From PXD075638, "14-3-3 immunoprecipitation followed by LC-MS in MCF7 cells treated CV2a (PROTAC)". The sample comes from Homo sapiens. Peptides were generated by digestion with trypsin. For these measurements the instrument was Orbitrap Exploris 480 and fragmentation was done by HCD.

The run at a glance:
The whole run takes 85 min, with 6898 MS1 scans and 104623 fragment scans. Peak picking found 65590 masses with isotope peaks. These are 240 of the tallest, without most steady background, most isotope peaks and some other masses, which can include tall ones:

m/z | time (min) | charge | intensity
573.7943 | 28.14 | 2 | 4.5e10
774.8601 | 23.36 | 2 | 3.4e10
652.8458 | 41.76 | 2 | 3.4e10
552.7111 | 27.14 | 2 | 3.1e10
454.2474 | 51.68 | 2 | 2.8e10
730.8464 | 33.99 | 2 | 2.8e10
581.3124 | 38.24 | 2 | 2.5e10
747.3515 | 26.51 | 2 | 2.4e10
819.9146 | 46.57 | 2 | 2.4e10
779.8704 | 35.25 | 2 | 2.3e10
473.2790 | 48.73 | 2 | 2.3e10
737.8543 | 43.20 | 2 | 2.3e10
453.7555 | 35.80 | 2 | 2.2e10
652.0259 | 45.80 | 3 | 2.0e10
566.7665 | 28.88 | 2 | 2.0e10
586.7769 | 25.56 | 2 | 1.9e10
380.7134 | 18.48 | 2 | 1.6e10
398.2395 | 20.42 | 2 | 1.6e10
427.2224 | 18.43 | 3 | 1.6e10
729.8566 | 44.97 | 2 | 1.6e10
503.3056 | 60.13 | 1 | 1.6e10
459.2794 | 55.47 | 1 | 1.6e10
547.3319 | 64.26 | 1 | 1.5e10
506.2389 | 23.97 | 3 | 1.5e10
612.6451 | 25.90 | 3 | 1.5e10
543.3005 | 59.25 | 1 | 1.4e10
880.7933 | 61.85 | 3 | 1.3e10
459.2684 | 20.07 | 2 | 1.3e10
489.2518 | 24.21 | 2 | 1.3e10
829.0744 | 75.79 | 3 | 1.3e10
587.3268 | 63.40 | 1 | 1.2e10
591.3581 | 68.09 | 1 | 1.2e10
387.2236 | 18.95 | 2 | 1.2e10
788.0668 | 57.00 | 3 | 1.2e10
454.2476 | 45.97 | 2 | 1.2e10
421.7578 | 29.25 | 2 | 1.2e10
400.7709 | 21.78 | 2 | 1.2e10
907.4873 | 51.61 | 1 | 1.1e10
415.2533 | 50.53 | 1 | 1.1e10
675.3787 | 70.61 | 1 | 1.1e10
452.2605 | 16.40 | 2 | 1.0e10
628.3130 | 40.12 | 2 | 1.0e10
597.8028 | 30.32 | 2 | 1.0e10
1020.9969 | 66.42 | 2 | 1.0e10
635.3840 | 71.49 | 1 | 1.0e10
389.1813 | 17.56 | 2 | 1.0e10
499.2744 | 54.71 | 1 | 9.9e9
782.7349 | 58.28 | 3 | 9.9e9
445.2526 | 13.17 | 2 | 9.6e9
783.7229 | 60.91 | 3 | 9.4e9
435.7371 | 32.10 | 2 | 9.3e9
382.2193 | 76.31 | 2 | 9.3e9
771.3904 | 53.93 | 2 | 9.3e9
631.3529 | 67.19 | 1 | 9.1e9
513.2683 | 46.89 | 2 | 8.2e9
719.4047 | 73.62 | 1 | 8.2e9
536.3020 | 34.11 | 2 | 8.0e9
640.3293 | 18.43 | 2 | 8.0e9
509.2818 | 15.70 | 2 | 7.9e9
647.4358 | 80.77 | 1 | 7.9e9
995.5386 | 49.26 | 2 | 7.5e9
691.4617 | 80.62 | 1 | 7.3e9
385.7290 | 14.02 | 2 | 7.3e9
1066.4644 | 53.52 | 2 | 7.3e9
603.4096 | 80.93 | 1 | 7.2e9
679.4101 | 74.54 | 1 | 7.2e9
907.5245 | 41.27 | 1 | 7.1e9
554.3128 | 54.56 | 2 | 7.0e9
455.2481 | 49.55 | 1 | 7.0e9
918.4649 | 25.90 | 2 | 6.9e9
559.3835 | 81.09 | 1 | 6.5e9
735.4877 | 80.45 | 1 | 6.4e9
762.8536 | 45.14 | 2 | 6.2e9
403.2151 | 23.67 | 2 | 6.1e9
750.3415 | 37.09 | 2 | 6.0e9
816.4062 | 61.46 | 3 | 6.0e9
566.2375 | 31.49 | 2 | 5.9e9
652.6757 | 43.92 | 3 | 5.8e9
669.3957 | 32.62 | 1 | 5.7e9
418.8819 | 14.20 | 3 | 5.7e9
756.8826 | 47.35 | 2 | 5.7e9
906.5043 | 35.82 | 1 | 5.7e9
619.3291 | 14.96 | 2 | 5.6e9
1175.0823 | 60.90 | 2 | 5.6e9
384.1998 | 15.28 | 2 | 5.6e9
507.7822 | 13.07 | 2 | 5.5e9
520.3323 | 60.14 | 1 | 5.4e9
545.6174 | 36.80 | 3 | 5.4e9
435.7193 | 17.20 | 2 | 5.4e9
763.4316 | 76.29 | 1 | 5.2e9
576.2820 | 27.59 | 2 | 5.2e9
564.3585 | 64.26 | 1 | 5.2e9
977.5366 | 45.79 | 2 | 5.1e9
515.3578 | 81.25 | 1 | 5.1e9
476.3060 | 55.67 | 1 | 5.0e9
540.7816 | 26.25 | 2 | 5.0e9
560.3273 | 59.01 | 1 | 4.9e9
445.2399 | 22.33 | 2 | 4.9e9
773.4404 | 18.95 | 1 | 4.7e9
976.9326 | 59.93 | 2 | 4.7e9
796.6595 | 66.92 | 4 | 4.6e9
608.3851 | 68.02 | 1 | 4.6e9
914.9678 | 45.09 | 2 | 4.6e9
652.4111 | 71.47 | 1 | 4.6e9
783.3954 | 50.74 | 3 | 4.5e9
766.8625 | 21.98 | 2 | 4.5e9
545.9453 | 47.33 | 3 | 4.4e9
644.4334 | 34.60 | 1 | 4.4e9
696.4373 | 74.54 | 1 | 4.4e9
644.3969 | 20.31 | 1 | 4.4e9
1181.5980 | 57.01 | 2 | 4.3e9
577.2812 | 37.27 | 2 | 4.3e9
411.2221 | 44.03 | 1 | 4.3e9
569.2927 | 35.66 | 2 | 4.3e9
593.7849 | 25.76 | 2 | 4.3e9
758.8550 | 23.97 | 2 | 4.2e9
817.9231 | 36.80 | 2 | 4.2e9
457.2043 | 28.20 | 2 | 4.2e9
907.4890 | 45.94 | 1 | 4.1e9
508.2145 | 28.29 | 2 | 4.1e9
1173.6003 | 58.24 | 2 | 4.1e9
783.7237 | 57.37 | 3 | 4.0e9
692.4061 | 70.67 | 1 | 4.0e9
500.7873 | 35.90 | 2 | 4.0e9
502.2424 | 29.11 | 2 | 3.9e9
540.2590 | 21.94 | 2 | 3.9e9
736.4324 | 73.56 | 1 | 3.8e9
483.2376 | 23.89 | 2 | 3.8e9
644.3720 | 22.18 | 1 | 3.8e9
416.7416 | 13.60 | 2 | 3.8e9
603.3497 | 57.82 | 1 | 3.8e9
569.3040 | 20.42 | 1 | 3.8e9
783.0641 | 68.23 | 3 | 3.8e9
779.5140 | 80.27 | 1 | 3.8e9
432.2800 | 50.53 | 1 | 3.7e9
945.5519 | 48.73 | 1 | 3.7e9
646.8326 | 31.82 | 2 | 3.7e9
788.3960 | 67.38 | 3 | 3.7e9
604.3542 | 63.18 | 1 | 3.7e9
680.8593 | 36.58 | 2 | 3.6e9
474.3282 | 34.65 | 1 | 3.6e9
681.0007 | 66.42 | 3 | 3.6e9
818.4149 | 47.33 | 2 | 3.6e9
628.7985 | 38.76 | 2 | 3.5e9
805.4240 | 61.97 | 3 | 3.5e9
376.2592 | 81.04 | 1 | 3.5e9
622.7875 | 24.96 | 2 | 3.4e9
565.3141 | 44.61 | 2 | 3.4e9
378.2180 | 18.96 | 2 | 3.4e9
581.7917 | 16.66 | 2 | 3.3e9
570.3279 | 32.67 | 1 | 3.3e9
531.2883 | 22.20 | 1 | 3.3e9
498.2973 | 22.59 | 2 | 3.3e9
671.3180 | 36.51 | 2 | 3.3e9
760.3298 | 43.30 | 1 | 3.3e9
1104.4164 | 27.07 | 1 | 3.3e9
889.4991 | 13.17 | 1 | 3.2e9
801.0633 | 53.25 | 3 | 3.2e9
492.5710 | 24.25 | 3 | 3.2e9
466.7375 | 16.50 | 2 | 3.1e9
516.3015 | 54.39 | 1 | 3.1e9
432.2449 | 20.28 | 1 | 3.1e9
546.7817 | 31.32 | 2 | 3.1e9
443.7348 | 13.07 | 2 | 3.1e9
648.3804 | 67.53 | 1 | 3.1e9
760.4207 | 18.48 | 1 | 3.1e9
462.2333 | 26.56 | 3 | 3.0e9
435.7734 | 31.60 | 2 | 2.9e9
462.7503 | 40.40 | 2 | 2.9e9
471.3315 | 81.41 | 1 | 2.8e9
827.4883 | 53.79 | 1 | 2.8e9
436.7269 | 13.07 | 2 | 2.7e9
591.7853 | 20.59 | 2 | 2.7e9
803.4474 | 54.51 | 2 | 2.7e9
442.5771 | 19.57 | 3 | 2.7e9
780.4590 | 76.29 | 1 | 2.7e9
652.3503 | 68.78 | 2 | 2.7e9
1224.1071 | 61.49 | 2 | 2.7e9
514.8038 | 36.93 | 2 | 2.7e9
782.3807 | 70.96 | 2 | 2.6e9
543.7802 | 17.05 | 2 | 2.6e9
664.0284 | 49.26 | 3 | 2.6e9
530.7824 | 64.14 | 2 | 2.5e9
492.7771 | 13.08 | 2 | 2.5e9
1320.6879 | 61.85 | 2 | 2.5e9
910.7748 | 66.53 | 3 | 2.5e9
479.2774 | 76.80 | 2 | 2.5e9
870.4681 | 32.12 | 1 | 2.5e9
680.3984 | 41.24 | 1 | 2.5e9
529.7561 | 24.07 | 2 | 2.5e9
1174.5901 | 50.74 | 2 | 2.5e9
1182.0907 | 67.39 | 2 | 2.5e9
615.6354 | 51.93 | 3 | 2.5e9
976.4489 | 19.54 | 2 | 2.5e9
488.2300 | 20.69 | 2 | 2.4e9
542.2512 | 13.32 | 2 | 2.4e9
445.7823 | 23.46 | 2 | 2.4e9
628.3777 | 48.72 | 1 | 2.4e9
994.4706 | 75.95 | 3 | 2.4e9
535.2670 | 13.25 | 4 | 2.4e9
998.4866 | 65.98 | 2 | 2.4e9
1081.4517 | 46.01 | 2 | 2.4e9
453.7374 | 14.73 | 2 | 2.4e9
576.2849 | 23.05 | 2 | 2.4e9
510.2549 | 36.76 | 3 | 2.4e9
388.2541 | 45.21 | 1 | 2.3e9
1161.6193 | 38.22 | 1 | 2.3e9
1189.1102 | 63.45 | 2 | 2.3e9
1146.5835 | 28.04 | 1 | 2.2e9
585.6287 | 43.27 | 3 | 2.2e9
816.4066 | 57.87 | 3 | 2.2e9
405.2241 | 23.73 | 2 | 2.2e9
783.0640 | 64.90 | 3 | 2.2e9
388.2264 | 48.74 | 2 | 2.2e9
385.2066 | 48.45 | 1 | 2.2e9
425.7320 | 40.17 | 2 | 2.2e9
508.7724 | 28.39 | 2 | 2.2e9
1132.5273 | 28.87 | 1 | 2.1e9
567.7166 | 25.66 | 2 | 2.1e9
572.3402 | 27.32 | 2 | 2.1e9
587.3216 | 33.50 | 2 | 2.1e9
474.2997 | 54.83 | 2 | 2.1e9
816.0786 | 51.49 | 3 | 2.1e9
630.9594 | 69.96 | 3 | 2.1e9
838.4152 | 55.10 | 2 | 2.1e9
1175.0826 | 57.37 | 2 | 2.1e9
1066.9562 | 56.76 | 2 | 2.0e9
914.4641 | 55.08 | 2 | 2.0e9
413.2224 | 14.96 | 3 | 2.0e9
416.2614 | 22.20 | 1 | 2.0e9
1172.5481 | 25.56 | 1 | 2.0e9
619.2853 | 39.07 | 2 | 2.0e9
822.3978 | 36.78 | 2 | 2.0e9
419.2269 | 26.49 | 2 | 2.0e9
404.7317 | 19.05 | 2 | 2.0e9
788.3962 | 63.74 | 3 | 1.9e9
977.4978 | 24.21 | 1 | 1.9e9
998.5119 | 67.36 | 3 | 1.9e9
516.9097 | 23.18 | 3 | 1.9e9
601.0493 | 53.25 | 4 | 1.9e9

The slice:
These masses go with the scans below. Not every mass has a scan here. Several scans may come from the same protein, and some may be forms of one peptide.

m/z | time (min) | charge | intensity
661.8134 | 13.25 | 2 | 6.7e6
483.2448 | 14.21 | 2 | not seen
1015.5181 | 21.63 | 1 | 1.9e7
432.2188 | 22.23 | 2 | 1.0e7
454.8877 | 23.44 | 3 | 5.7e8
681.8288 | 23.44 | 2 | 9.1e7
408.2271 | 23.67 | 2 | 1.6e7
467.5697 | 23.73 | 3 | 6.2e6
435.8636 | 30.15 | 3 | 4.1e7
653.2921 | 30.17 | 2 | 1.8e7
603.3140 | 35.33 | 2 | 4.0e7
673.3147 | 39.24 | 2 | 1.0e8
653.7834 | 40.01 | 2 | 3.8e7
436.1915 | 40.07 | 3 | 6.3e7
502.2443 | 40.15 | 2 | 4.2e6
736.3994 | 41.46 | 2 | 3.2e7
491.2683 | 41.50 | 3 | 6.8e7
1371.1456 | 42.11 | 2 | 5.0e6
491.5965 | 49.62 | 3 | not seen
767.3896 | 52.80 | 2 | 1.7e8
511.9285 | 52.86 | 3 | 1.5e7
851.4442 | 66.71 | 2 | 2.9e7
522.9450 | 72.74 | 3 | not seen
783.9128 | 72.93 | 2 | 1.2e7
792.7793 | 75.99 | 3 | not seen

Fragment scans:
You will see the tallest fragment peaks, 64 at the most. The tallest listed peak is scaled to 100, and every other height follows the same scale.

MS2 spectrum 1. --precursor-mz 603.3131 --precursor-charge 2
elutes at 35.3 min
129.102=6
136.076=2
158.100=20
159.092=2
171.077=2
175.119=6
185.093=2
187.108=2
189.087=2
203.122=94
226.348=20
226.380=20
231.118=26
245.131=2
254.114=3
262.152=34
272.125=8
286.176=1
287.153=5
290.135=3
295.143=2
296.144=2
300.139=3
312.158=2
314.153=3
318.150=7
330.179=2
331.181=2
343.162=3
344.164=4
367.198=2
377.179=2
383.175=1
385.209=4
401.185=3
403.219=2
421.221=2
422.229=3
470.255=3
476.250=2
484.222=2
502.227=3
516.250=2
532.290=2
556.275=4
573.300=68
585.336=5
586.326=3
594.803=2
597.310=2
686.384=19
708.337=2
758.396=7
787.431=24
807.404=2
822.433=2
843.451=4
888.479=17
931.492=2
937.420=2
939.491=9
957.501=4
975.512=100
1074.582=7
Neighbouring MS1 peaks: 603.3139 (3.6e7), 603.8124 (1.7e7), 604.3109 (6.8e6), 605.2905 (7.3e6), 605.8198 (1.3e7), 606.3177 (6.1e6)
Peak identities: 175.12 = y1; 262.15 = y2; 377.18 = y3; 476.25 = y4; 573.30 = y5; 287.15 = y5++; 686.38 = y6; 787.43 = y7; 888.48 = y8; 975.51 = y9; 1074.58 = y10; 231.12 = b2; 318.15 = b3; 556.28 = y5-NH3; 957.50 = y9-H2O; 300.14 = b3-H2O; 401.19 = b4-H2O; 203.12 = a2; 594.80 = precursor-NH3++; 171.08 = internal ST-H2O; 187.11 = internal VS; 189.09 = internal ST; 272.13 = internal STT-H2O; 290.14 = internal STT; 312.16 = internal PVD; 403.22 = internal STTL
First choice: MVSTTLPVDSR
Confidence in the match: confident, 99%
From: RAF proto-oncogene serine/threonine-protein kinase (RAF1, P04049)

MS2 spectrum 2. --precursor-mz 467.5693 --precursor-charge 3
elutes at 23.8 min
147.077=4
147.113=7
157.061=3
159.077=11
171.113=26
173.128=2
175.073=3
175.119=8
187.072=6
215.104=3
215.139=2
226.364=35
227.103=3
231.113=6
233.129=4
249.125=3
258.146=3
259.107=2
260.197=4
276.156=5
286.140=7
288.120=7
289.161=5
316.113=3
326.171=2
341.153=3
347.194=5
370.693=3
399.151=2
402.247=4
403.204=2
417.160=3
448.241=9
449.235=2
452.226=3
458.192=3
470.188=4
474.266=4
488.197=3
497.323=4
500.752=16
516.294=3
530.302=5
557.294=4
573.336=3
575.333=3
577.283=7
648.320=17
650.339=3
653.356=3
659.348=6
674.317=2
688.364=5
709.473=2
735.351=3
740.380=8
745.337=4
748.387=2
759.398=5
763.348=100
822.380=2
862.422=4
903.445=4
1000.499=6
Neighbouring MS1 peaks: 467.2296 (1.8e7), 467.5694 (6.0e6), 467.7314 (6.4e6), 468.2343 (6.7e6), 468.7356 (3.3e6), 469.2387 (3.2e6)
Peak identities: 175.12 = y1; 289.16 = y2; 403.20 = y3; 516.29 = y4; 653.36 = y5; 740.38 = y6; 370.69 = y6++; 903.45 = y7; 452.23 = y7++; 1000.50 = y8; 500.75 = y8++; 557.29 = y9++; 159.08 = b2; 288.12 = b3
First choice: TGELPYSHINNR
Confidence in the match: confident, 99%
From: RAF proto-oncogene serine/threonine-protein kinase (RAF1, P04049)

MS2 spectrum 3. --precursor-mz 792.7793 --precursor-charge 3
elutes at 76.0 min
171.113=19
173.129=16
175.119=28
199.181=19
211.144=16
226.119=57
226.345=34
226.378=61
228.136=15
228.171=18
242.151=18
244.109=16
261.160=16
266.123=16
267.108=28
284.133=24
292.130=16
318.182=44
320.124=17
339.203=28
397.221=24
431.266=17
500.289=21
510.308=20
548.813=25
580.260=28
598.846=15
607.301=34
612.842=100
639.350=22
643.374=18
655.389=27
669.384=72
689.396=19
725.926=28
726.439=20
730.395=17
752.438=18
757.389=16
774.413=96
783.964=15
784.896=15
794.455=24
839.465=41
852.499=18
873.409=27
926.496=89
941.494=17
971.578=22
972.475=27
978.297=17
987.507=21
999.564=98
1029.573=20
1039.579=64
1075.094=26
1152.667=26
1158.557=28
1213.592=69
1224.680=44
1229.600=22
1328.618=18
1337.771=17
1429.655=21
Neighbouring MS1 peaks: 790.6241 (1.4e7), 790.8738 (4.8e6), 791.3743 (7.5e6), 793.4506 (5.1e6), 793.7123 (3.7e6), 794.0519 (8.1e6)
Peak identities: 284.13 = y2; 397.22 = y3; 510.31 = y4; 639.35 = y5; 752.44 = y6; 839.47 = y7; 926.50 = y8; 1039.58 = y9; 1152.67 = y10; 689.40 = y12++; 1075.09 = y18++; 228.17 = b2; 852.50 = b7; 999.56 = b8; 500.29 = b8++; 548.81 = b9++; 1224.68 = b10; 612.84 = b10++; 1337.77 = b11; 669.38 = b11++; 725.93 = b12++; 267.11 = y2-NH3; 211.14 = b2-NH3; 339.20 = b3-H2O; 226.12 = internal PQ; 242.15 = internal QI; 261.16 = internal LF
First choice: VKEERPLFPQILSSIELLQH
Confidence in the match: confident, 99%
From: RAF proto-oncogene serine/threonine-protein kinase (RAF1, P04049)

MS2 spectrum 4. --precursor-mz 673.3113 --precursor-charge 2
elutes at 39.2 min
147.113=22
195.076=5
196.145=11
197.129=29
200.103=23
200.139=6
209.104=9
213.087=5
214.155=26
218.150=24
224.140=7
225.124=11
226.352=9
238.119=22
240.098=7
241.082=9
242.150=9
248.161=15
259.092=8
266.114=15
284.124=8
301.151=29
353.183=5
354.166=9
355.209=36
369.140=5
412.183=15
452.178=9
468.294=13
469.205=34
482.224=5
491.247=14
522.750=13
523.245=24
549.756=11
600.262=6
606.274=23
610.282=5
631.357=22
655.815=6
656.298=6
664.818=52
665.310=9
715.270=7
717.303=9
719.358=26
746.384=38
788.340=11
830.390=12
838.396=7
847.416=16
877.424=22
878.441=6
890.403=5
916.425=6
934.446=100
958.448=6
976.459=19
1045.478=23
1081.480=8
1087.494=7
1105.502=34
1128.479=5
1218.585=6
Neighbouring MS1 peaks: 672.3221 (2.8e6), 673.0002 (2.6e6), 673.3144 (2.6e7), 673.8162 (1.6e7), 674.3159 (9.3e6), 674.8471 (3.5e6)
Peak identities: 147.11 = y1; 218.15 = y2; 355.21 = y3; 468.29 = y4; 631.36 = y5; 746.38 = y6; 877.42 = y7; 934.45 = y8; 213.09 = b2; 284.12 = b3; 412.18 = b4; 469.21 = b5; 715.27 = b7; 1128.48 = b10; 600.26 = b11++; 200.14 = y2-H2O; 1045.48 = y9-NH3; 522.75 = y9-H2O++; 523.25 = y9-NH3++; 195.08 = b2-H2O; 266.11 = b3-H2O; 452.18 = b5-NH3; 200.10 = internal AQ; 209.10 = internal HA; 301.15 = internal TAQ
First choice: [-17.0265]-QTAQGMDYLHAK
Confidence in the match: confident, 99%
From: RAF proto-oncogene serine/threonine-protein kinase (RAF1, P04049) (or a close relative)

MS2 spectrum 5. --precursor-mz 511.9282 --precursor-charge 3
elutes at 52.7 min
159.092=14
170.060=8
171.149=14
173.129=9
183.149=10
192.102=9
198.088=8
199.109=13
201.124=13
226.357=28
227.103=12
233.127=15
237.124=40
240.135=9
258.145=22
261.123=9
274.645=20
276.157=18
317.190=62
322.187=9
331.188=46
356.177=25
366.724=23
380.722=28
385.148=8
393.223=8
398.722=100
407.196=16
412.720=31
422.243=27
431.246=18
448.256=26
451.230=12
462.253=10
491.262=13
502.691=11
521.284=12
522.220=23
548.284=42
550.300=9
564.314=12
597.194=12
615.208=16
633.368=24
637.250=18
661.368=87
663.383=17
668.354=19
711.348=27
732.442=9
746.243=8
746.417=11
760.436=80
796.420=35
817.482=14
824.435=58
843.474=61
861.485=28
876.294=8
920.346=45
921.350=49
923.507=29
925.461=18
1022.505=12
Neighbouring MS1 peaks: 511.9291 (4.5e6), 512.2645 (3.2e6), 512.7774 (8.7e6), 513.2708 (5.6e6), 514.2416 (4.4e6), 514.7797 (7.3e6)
Peak identities: 322.19 = y2; 393.22 = y3; 521.28 = y4; 668.35 = y5; 796.42 = y6; 925.46 = y7; 1022.51 = y8; 171.15 = a2
First choice: VVDPTPEQFQAFR
Confidence in the match: probable, 90%
From: RAF proto-oncogene serine/threonine-protein kinase (RAF1, P04049)

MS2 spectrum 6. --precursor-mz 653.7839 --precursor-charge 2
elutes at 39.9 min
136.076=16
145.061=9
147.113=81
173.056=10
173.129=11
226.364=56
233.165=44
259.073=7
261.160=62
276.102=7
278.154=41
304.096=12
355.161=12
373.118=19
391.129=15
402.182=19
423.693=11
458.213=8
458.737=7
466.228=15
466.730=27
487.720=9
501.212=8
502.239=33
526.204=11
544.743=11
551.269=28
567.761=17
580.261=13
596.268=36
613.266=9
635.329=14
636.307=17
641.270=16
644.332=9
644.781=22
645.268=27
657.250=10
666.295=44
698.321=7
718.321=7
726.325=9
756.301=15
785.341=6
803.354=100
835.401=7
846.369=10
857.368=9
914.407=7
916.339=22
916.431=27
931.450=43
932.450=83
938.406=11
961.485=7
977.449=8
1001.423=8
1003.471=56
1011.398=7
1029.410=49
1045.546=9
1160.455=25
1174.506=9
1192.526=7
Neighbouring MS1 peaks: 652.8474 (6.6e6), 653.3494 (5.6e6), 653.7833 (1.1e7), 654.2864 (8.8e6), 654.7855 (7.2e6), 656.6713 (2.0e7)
Peak identities: 147.11 = y1; 278.15 = y2; 551.27 = y4; 666.30 = y5; 803.35 = y6; 402.18 = y6++; 916.43 = y7; 1003.47 = y8; 502.24 = y8++; 567.76 = y9++; 596.27 = y10++; 173.06 = b2; 304.10 = b3; 391.13 = b4; 641.27 = b6; 756.30 = b7; 1029.41 = b9; 1160.46 = b10; 785.34 = y6-H2O; 1174.51 = y10-NH3; 373.12 = b4-H2O; 1011.40 = b9-H2O; 145.06 = a2; 276.10 = a3; 1001.42 = a9; 644.78 = precursor-H2O++; 645.27 = precursor-NH3++; 526.20 = internal LHDC[+57.0215]
First choice: N[+0.9840]GMSLHDC[+57.0215]LMK
Confidence in the match: confident, 99%
From: RAF proto-oncogene serine/threonine-protein kinase (RAF1, P04049)

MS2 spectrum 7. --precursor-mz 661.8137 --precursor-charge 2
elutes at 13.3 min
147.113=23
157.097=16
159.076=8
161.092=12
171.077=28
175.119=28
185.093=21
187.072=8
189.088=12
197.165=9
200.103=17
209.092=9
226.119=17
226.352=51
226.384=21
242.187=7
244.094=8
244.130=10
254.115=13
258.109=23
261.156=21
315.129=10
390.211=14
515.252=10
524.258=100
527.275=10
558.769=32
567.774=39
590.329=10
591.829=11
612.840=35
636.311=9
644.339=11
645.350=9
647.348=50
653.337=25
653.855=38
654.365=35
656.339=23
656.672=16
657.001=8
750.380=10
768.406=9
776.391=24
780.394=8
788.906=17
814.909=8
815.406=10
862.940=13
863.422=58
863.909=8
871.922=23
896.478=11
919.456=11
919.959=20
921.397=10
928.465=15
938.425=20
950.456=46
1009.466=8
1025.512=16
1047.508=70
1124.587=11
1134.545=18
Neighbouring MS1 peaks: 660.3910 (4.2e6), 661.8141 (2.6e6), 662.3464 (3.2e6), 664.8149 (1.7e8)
Peak identities: 175.12 = y1; 390.21 = y3; 590.33 = y5; 647.35 = y6; 776.39 = y7; 863.42 = y8; 950.46 = y9; 1047.51 = y10; 524.26 = y10++; 1134.55 = y11; 567.77 = y11++; 189.09 = b2; 515.25 = y10-H2O++; 558.77 = y11-H2O++; 171.08 = b2-H2O; 258.11 = b3-H2O; 161.09 = a2; 157.10 = internal SP-CO; 159.08 = internal EG-CO; 185.09 = internal SP; 187.07 = internal EG
First choice: TSSPSSEGSLSQR
Confidence in the match: confident, 99%
From: RAF proto-oncogene serine/threonine-protein kinase (RAF1, P04049)

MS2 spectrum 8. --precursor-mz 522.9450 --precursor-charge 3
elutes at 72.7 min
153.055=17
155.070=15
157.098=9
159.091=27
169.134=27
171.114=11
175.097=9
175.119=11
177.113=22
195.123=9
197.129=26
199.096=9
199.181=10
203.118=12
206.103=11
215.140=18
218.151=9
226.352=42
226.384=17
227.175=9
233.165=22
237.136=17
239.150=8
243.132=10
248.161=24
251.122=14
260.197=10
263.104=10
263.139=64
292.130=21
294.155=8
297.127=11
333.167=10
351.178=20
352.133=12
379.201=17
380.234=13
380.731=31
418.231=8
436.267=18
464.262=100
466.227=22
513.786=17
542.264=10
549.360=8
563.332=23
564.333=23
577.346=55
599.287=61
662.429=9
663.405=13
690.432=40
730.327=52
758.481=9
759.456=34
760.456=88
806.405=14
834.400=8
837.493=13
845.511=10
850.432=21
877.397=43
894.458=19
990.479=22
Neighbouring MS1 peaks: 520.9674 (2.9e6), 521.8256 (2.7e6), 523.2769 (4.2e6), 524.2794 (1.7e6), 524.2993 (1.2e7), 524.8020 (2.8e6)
Peak identities: 248.16 = y2; 379.20 = y3; 542.26 = y4; 599.29 = y5; 730.33 = y6; 877.40 = y7; 990.48 = y8; 237.14 = b2; 351.18 = b3; 464.26 = b4; 577.35 = b5; 690.43 = b6; 837.49 = b7; 333.17 = b3-H2O; 436.27 = a4; 352.13 = internal MGY
First choice: HVNILLFMGYMTK
Confidence in the match: confident, 99%
From: RAF proto-oncogene serine/threonine-protein kinase (RAF1, P04049)

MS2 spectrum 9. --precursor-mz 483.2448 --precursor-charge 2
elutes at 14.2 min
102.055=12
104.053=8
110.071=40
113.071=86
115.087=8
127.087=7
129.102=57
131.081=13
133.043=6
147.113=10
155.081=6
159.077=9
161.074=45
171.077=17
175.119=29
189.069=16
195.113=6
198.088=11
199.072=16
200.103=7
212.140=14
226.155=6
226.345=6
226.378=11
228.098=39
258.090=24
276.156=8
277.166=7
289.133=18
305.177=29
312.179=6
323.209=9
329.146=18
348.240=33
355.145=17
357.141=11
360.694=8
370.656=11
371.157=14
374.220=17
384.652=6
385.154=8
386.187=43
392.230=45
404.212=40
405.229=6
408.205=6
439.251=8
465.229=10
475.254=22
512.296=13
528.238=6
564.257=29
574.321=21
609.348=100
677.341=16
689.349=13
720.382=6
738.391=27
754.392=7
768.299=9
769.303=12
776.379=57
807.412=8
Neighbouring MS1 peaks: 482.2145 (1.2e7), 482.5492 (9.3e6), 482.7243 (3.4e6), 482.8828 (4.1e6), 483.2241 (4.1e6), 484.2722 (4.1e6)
Peak identities: 175.12 = y1; 312.18 = y2; 512.30 = y4; 609.35 = y5; 305.18 = y5++; 720.38 = y6; 360.69 = y6++; 807.41 = y7; 404.21 = y7++; 159.08 = b2; 357.14 = b4; 228.10 = b3-H2O; 131.08 = a2; 329.15 = a4; 110.07 = H immonium
First choice: SASE[-18.0106]PSLHR
Confidence in the match: possible, 50%
Alternative assignments: SAS[-18.0106]EPSLHR (possible, 40%)
The doubt is over which residue is modified.
From: RAF proto-oncogene serine/threonine-protein kinase (RAF1, P04049) (or a close relative)

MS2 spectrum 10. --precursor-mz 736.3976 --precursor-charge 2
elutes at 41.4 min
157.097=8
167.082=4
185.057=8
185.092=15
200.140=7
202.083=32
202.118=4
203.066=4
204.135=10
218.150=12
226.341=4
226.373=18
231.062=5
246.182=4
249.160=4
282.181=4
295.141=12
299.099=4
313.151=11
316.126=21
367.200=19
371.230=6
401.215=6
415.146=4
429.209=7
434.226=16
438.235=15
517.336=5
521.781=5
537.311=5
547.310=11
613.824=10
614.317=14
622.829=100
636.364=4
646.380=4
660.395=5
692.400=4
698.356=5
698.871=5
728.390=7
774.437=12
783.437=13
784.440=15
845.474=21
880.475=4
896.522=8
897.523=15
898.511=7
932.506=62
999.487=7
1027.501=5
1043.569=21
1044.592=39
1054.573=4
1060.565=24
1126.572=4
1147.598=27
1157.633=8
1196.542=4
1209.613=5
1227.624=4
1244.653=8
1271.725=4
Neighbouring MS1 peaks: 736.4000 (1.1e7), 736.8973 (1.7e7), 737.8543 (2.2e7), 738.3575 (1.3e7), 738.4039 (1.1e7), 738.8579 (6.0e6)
Peak identities: 246.18 = y2; 517.34 = y5; 646.38 = y6; 783.44 = y7; 896.52 = y8; 202.08 = b2; 316.13 = b3; 429.21 = b4; 185.06 = b2-NH3; 299.10 = b3-NH3; 401.22 = a4
First choice: SNNIFLHEGLTVK
Confidence in the match: confident, 99%
From: RAF proto-oncogene serine/threonine-protein kinase (RAF1, P04049) (or a close relative)

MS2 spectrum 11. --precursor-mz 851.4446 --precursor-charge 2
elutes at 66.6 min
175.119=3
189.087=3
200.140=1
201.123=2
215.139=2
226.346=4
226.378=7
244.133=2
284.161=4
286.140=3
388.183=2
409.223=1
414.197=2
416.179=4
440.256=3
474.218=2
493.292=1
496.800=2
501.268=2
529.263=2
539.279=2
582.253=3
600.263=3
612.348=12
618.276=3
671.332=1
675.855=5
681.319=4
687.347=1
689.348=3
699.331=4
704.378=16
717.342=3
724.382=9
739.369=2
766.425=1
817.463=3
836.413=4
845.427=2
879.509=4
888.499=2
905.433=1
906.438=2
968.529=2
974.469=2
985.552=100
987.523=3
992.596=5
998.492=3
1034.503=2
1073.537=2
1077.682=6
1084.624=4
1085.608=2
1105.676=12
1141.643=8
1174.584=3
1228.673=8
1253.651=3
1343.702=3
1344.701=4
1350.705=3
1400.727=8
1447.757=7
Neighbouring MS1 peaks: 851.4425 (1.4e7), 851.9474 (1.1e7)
Peak identities: 175.12 = y1; 704.38 = y6; 817.46 = y7; 888.50 = y8; 985.55 = y9; 1084.62 = y10; 1141.64 = y11; 1228.67 = y12; 1343.70 = y13; 1400.73 = y14; 189.09 = b2; 474.22 = b5; 618.28 = b7; 717.34 = b8; 687.35 = y6-NH3; 968.53 = y9-NH3; 284.16 = b3-H2O; 600.26 = b7-H2O; 699.33 = b8-H2O; 689.35 = a8; 201.12 = internal SL; 215.14 = internal TI; 286.14 = internal IGD; 1344.70 = y13 iso1
First choice: STIGDSGVPALPSLTMR
Confidence in the match: confident, 99%
From: RAF proto-oncogene serine/threonine-protein kinase (RAF1, P04049)

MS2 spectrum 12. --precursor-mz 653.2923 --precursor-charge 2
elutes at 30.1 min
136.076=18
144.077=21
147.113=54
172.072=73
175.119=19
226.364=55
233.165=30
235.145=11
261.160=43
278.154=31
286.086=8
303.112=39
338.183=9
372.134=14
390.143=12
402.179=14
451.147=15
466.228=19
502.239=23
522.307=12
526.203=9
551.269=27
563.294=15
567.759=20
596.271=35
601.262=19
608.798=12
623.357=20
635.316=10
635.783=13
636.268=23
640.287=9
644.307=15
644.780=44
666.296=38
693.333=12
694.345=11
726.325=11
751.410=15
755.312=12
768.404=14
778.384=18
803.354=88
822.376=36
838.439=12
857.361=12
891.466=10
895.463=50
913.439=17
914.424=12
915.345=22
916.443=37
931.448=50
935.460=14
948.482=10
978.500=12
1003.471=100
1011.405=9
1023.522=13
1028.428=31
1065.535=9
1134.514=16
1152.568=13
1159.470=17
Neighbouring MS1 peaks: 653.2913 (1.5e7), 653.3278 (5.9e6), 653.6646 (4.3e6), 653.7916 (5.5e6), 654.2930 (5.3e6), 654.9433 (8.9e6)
Relative to scan 6, the neutral mass is about 0.98 Da lighter. Shared peaks include that scan's y5, y6, y6++, y7, y8, y8++, y9++ and y10++. Moved by the same mass: scan 6's b2 to 172.07, b3 to 303.11, b4 to 390.14, b6 to 640.29, b7 to 755.31.
Peak identities: 147.11 = y1; 278.15 = y2; 551.27 = y4; 666.30 = y5; 803.35 = y6; 402.18 = y6++; 916.44 = y7; 1003.47 = y8; 502.24 = y8++; 1134.51 = y9; 567.76 = y9++; 596.27 = y10++; 172.07 = b2; 303.11 = b3; 390.14 = b4; 640.29 = b6; 755.31 = b7; 915.35 = b8; 1028.43 = b9; 1159.47 = b10; 286.09 = b3-NH3; 372.13 = b4-H2O; 1011.41 = b9-NH3; 144.08 = a2; 644.78 = precursor-NH3++; 338.18 = internal SLH
First choice: NGMSLHDC[+57.0215]LMK
Confidence in the match: confident, 99%
From: RAF proto-oncogene serine/threonine-protein kinase (RAF1, P04049)

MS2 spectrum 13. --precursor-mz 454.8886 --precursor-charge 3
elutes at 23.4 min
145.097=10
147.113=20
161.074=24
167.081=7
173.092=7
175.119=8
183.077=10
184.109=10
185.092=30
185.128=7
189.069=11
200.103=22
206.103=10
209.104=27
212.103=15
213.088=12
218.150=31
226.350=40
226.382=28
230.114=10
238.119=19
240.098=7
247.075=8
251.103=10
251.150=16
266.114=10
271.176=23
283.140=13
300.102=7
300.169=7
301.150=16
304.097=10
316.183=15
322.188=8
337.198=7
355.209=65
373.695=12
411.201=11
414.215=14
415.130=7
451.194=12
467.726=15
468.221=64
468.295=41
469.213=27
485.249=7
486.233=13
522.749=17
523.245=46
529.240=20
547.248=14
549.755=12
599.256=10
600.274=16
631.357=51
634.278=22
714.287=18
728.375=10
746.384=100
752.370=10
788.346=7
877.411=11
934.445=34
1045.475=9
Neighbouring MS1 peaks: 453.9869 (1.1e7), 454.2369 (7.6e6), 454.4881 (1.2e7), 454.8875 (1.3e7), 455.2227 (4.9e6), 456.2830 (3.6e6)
Relative to scan 4, this peptide measures about 17.04 Da heavier. Recurring here: that scan's y1, y2, y3, y4, y5, y6 and y8. Shifted by that mass: scan 4's b5 to 486.23.
Peak identities: 147.11 = y1; 218.15 = y2; 355.21 = y3; 468.30 = y4; 631.36 = y5; 316.18 = y5++; 746.38 = y6; 373.70 = y6++; 934.45 = y8; 467.73 = y8++; 230.11 = b2; 301.15 = b3; 486.23 = b5; 337.20 = y3-H2O; 728.38 = y6-H2O; 1045.48 = y9-NH3; 522.75 = y9-H2O++; 523.25 = y9-NH3++; 212.10 = b2-H2O; 213.09 = b2-NH3; 283.14 = b3-H2O; 411.20 = b4-H2O; 468.22 = b5-H2O; 599.26 = b6-H2O; 714.29 = b7-H2O; 145.10 = internal TA-CO; 161.07 = internal GM-CO; 173.09 = internal TA; 189.07 = internal GM; 200.10 = internal AQ; 209.10 = internal HA; 247.08 = internal MD; 251.15 = internal LH; 304.10 = internal GMD; 322.19 = internal LHA; 414.22 = internal YLH; 485.25 = internal YLHA; 529.24 = internal DYLH
First choice: QTAQGMDYLHAK
Confidence in the match: confident, 99%
From: RAF proto-oncogene serine/threonine-protein kinase (RAF1, P04049) (or a close relative)

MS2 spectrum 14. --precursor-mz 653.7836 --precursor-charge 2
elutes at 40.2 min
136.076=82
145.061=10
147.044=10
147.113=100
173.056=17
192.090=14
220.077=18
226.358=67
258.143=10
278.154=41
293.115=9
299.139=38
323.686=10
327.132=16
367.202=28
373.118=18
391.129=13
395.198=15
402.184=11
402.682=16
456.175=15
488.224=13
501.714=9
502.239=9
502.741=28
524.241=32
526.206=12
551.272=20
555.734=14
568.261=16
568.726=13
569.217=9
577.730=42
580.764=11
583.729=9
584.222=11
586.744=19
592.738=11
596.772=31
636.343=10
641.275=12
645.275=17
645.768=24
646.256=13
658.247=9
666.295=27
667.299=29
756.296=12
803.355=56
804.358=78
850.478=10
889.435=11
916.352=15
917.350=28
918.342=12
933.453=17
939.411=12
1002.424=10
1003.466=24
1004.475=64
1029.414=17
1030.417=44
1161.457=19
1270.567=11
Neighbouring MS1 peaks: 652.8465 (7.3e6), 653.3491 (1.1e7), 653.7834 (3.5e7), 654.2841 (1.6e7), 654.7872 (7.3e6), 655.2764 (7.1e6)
The same precursor as scan 6 and at about the same time. Recurring here: scan 6's y1, y2, y4, y5, y6, y6++, y8 and y8++.
Peak identities: 147.11 = y1; 278.15 = y2; 551.27 = y4; 666.30 = y5; 803.36 = y6; 402.18 = y6++; 1003.47 = y8; 502.24 = y8++; 173.06 = b2; 391.13 = b4; 641.28 = b6; 756.30 = b7; 1029.41 = b9; 373.12 = b4-H2O; 145.06 = a2; 645.28 = precursor-NH3++; 526.21 = internal LHDC[+57.0215]
First choice: N[+0.9840]GMSLHDC[+57.0215]LMK
Confidence in the match: confident, 98%
From: RAF proto-oncogene serine/threonine-protein kinase (RAF1, P04049)

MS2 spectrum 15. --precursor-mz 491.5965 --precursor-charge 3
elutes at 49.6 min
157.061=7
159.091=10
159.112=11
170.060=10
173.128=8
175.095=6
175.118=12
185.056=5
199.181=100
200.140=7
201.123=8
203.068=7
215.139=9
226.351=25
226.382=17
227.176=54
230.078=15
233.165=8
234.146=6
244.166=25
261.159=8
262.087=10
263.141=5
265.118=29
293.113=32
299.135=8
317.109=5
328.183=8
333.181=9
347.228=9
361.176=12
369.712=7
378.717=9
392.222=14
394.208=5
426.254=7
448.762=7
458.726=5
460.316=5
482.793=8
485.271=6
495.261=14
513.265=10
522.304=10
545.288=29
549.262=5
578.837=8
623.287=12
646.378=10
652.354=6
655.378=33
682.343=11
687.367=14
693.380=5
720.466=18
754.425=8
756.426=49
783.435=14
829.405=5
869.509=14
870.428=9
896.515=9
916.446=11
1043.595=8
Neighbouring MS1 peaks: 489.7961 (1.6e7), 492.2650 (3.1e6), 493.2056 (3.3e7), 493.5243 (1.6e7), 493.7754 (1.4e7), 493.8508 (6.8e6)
Relative to scan 10, this peptide measures about 0.99 Da heavier. Recurring here: scan 10's y6, y7 and y8. Moved by the same mass: scan 10's b2 to 203.07, b3 to 317.11.
Peak identities: 347.23 = y3; 460.32 = y4; 646.38 = y6; 783.44 = y7; 392.22 = y7++; 896.52 = y8; 448.76 = y8++; 1043.60 = y9; 522.30 = y9++; 578.84 = y10++; 693.38 = y12++; 203.07 = b2; 317.11 = b3; 185.06 = b2-H2O
First choice: SN[+0.9840]NIFLHEGLTVK
Confidence in the match: likely, 70%
Alternative assignments: SNN[+0.9840]IFLHEGLTVK (unlikely, 20%)
The doubt is over which residue is modified.
From: RAF proto-oncogene serine/threonine-protein kinase (RAF1, P04049) (or a close relative)

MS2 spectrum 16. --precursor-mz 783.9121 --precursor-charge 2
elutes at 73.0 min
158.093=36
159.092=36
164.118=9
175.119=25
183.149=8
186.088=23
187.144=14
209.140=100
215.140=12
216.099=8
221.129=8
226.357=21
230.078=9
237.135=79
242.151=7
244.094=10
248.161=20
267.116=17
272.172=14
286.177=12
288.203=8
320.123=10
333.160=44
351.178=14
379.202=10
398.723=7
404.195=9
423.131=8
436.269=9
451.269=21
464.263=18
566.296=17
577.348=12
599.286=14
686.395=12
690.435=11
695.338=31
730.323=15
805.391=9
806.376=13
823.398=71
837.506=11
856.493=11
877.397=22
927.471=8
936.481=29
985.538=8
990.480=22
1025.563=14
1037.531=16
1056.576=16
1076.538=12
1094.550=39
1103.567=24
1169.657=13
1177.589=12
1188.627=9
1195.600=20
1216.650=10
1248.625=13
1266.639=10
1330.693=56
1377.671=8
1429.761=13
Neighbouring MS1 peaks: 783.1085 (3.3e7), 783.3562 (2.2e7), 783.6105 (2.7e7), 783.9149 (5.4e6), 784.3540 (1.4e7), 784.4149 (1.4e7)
Same neutral mass as scan 8, at another charge and at about the same time. Shared peaks include that scan's b6, b7, y2, y3, y5, y6, y7 and y8.
Peak identities: 248.16 = y2; 379.20 = y3; 599.29 = y5; 730.32 = y6; 877.40 = y7; 990.48 = y8; 1103.57 = y9; 1216.65 = y10; 1330.69 = y11; 1429.76 = y12; 237.14 = b2; 351.18 = b3; 464.26 = b4; 577.35 = b5; 690.44 = b6; 837.51 = b7; 1025.56 = b9; 1188.63 = b10; 209.14 = a2; 436.27 = a4
First choice: HVNILLFMGYMTK
Confidence in the match: confident, 99%
From: RAF proto-oncogene serine/threonine-protein kinase (RAF1, P04049)
Looks chimeric with: NAFAC[+57.0215]FDEEATGTIQEDYLR, 3+, precursor 784.01. Ions: 175.12 = y1; 186.09 = b2; 288.20 = y2; 404.20 = b4; 451.27 = y3; 566.30 = y4; 695.34 = y5; 823.40 = y6; 936.48 = y7; 1037.53 = y8; 1094.55 = y9; 1195.60 = y10; 1266.64 = y11

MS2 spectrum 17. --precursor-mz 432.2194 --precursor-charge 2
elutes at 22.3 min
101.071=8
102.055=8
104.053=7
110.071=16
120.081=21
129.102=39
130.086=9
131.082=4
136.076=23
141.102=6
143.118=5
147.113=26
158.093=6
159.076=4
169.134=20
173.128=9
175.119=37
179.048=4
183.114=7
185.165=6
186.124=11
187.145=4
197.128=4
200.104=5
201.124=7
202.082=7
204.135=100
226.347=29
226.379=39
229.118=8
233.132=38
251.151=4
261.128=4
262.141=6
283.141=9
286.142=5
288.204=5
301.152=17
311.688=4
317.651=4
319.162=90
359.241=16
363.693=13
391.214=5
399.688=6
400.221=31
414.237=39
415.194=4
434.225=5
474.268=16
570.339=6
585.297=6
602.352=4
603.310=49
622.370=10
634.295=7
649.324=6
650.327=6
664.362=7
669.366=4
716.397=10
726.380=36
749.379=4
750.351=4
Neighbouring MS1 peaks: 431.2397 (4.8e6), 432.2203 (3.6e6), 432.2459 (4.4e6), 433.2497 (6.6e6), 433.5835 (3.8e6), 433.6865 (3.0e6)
Peak identities: 175.12 = y1; 288.20 = y2; 359.24 = y3; 474.27 = y4; 603.31 = y5; 716.40 = y6; 261.13 = b2; 158.09 = y1-NH3; 585.30 = y5-H2O; 197.13 = b2-CH4SO; 233.13 = a2; 400.22 = precursor-CH4SO++; 102.06 = E immonium; 104.05 = M immonium
First choice: M[+15.9949]IEDAIR
Confidence in the match: confident, 99%
From: RAF proto-oncogene serine/threonine-protein kinase (RAF1, P04049)

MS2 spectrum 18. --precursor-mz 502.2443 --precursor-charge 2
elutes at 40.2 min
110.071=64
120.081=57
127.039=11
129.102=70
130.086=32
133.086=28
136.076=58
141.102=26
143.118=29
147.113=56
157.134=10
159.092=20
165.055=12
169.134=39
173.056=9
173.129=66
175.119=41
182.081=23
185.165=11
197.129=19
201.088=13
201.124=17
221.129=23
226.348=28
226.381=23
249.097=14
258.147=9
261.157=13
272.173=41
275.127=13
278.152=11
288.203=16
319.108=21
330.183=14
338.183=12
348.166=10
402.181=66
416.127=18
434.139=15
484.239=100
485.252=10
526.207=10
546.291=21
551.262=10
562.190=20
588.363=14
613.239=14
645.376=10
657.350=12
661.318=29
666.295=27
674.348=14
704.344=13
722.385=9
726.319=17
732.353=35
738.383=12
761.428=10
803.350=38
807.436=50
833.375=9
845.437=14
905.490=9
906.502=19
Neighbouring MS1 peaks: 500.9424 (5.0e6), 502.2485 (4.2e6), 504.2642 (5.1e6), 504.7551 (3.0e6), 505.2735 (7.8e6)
Relative to scan 12, this peptide measures about 302.10 Da lighter. Recurring here: that scan's y1, y2, y4, y5, y6 and y6++. Moved by the same mass: that scan's b6 to 338.18 (b3 here), b8 to 613.24 (b5 here), b9 to 726.32 (b6 here).
Peak identities: 147.11 = y1; 278.15 = y2; 551.26 = y4; 666.30 = y5; 803.35 = y6; 402.18 = y6++; 201.12 = b2; 338.18 = b3; 613.24 = b5; 726.32 = b6; 129.10 = y1-H2O; 130.09 = y1-NH3; 173.13 = a2; 526.21 = internal LHDC[+57.0215]; 110.07 = H immonium
First choice: SLHDC[+57.0215]LMK
Confidence in the match: probable, 90%
From: RAF proto-oncogene serine/threonine-protein kinase (RAF1, P04049)

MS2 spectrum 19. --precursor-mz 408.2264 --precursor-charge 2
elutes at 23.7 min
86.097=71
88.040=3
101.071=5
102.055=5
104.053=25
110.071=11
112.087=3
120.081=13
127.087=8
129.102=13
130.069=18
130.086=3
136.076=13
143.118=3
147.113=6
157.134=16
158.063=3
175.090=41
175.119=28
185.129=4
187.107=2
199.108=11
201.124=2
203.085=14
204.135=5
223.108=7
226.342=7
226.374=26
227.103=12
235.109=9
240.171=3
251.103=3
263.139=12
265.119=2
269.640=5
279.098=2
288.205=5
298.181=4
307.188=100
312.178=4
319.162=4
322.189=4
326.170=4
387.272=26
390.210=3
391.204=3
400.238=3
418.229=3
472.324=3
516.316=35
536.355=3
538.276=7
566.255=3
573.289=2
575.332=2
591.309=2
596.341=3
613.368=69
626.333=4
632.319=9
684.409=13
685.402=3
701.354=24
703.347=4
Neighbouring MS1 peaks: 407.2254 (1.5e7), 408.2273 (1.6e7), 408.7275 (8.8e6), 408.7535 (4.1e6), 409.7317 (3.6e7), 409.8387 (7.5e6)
Peak identities: 175.12 = y1; 288.21 = y2; 387.27 = y3; 516.32 = y4; 613.37 = y5; 307.19 = y5++; 684.41 = y6; 203.09 = b2; 596.34 = y5-NH3; 298.18 = y5-H2O++; 175.09 = a2; 199.11 = internal PE-CO; 227.10 = internal PE; 326.17 = internal PEV; 86.10 = L/I immonium; 102.06 = E immonium; 104.05 = M immonium; 112.09 = R-NH3 immonium
First choice: MAPEVIR
Confidence in the match: likely, 75%
Alternative assignments: MAPEVLR (unlikely, 25%)
The I/L forms fit the peaks equally well.
From: RAF proto-oncogene serine/threonine-protein kinase (RAF1, P04049) (or a close relative)

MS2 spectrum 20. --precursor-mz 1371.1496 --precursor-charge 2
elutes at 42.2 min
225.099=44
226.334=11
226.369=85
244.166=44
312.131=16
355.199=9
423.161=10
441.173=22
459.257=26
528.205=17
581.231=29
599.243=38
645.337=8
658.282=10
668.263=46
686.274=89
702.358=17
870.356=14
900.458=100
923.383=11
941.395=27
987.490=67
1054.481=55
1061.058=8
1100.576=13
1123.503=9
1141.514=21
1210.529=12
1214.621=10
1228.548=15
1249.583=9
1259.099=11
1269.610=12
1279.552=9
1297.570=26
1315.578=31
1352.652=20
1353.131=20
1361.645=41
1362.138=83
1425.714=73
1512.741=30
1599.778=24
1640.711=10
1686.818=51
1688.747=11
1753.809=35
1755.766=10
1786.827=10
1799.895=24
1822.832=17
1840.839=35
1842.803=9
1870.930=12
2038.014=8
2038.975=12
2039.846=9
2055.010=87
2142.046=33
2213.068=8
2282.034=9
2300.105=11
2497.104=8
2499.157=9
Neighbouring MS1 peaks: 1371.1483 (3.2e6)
Peak identities: 244.17 = y2; 459.26 = y4; 645.34 = y5; 702.36 = y6; 900.46 = y8; 987.49 = y9; 1100.58 = y10; 1214.62 = y11; 1425.71 = y13; 1512.74 = y14; 1599.78 = y15; 1686.82 = y16; 1799.90 = y17; 1870.93 = y18; 2055.01 = y20; 2142.05 = y21; 2213.07 = y22; 2300.11 = y23; 225.10 = b2; 312.13 = b3; 441.17 = b4; 528.21 = b5; 599.24 = b6; 686.27 = b7; 870.36 = b9; 941.40 = b10; 1054.48 = b11; 1141.51 = b12; 1228.55 = b13; 1315.58 = b14; 1640.71 = b17; 1753.81 = b18; 1840.84 = b19; 2282.03 = b23; 2497.10 = b25; 355.20 = y3-NH3; 2499.16 = y25-NH3; 1249.58 = y25-H2O++; 423.16 = b4-H2O; 581.23 = b6-H2O; 668.26 = b7-H2O; 923.38 = b10-H2O; 1123.50 = b12-H2O; 1210.53 = b13-H2O; 1822.83 = b19-H2O; 658.28 = a7; 1361.65 = precursor-H2O++; 1362.14 = precursor-NH3++
First choice: SHSESASPSALSSSPNNLSPTGWSQPK with an M+1 precursor
Confidence in the match: confident, 99%
From: RAF proto-oncogene serine/threonine-protein kinase (RAF1, P04049)

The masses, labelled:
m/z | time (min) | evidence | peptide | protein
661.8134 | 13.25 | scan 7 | TSSPSSEGSLSQR | RAF1
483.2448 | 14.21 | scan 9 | SASE[-18.0106]PSLHR (site uncertain) | RAF1 (or a close relative)
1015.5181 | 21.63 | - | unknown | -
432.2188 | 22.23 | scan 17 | M[+15.9949]IEDAIR | RAF1
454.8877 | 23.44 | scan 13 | QTAQGMDYLHAK | RAF1 (or a close relative)
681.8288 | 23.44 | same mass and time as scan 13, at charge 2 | QTAQGMDYLHAK | RAF1 (or a close relative)
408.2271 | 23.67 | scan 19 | MAPEVIR (I or L uncertain) | RAF1 (or a close relative)
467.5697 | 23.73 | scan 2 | TGELPYSHINNR | RAF1
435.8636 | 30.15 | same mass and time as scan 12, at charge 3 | NGMSLHDC[+57.0215]LMK | RAF1
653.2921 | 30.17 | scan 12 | NGMSLHDC[+57.0215]LMK | RAF1
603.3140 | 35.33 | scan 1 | MVSTTLPVDSR | RAF1
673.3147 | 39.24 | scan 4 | [-17.0265]-QTAQGMDYLHAK | RAF1 (or a close relative)
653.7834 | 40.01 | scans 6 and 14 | N[+0.9840]GMSLHDC[+57.0215]LMK | RAF1
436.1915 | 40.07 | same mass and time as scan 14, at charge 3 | N[+0.9840]GMSLHDC[+57.0215]LMK | RAF1
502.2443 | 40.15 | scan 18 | SLHDC[+57.0215]LMK | RAF1
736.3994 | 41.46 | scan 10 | SNNIFLHEGLTVK | RAF1 (or a close relative)
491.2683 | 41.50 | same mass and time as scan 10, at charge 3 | SNNIFLHEGLTVK | RAF1 (or a close relative)
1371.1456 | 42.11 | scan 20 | SHSESASPSALSSSPNNLSPTGWSQPK with an M+1 precursor | RAF1
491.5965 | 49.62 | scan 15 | SN[+0.9840]NIFLHEGLTVK (site uncertain) | RAF1 (or a close relative)
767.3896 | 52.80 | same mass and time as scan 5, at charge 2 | VVDPTPEQFQAFR | RAF1
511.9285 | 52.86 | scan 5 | VVDPTPEQFQAFR | RAF1
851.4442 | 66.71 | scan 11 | STIGDSGVPALPSLTMR | RAF1
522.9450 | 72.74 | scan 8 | HVNILLFMGYMTK | RAF1
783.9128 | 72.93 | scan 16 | HVNILLFMGYMTK | RAF1
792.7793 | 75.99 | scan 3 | VKEERPLFPQILSSIELLQH | RAF1

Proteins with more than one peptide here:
- Scans 1, 2, 3, 4, 5, 6, 7, 8, 9, 10, 11, 12, 13, 14, 15, 16, 17, 18, 19 and 20: 15 peptides of RAF proto-oncogene serine/threonine-protein kinase (RAF1, P04049). These scans cover residues 74-84, 199-215, 242-254, 265-309, 379-391, 402-414, 451-462, 471-483, 512-518, 543-554, 592-611 and 619-627 of its 648 residues. 4 of the peptides could also come from a close relative.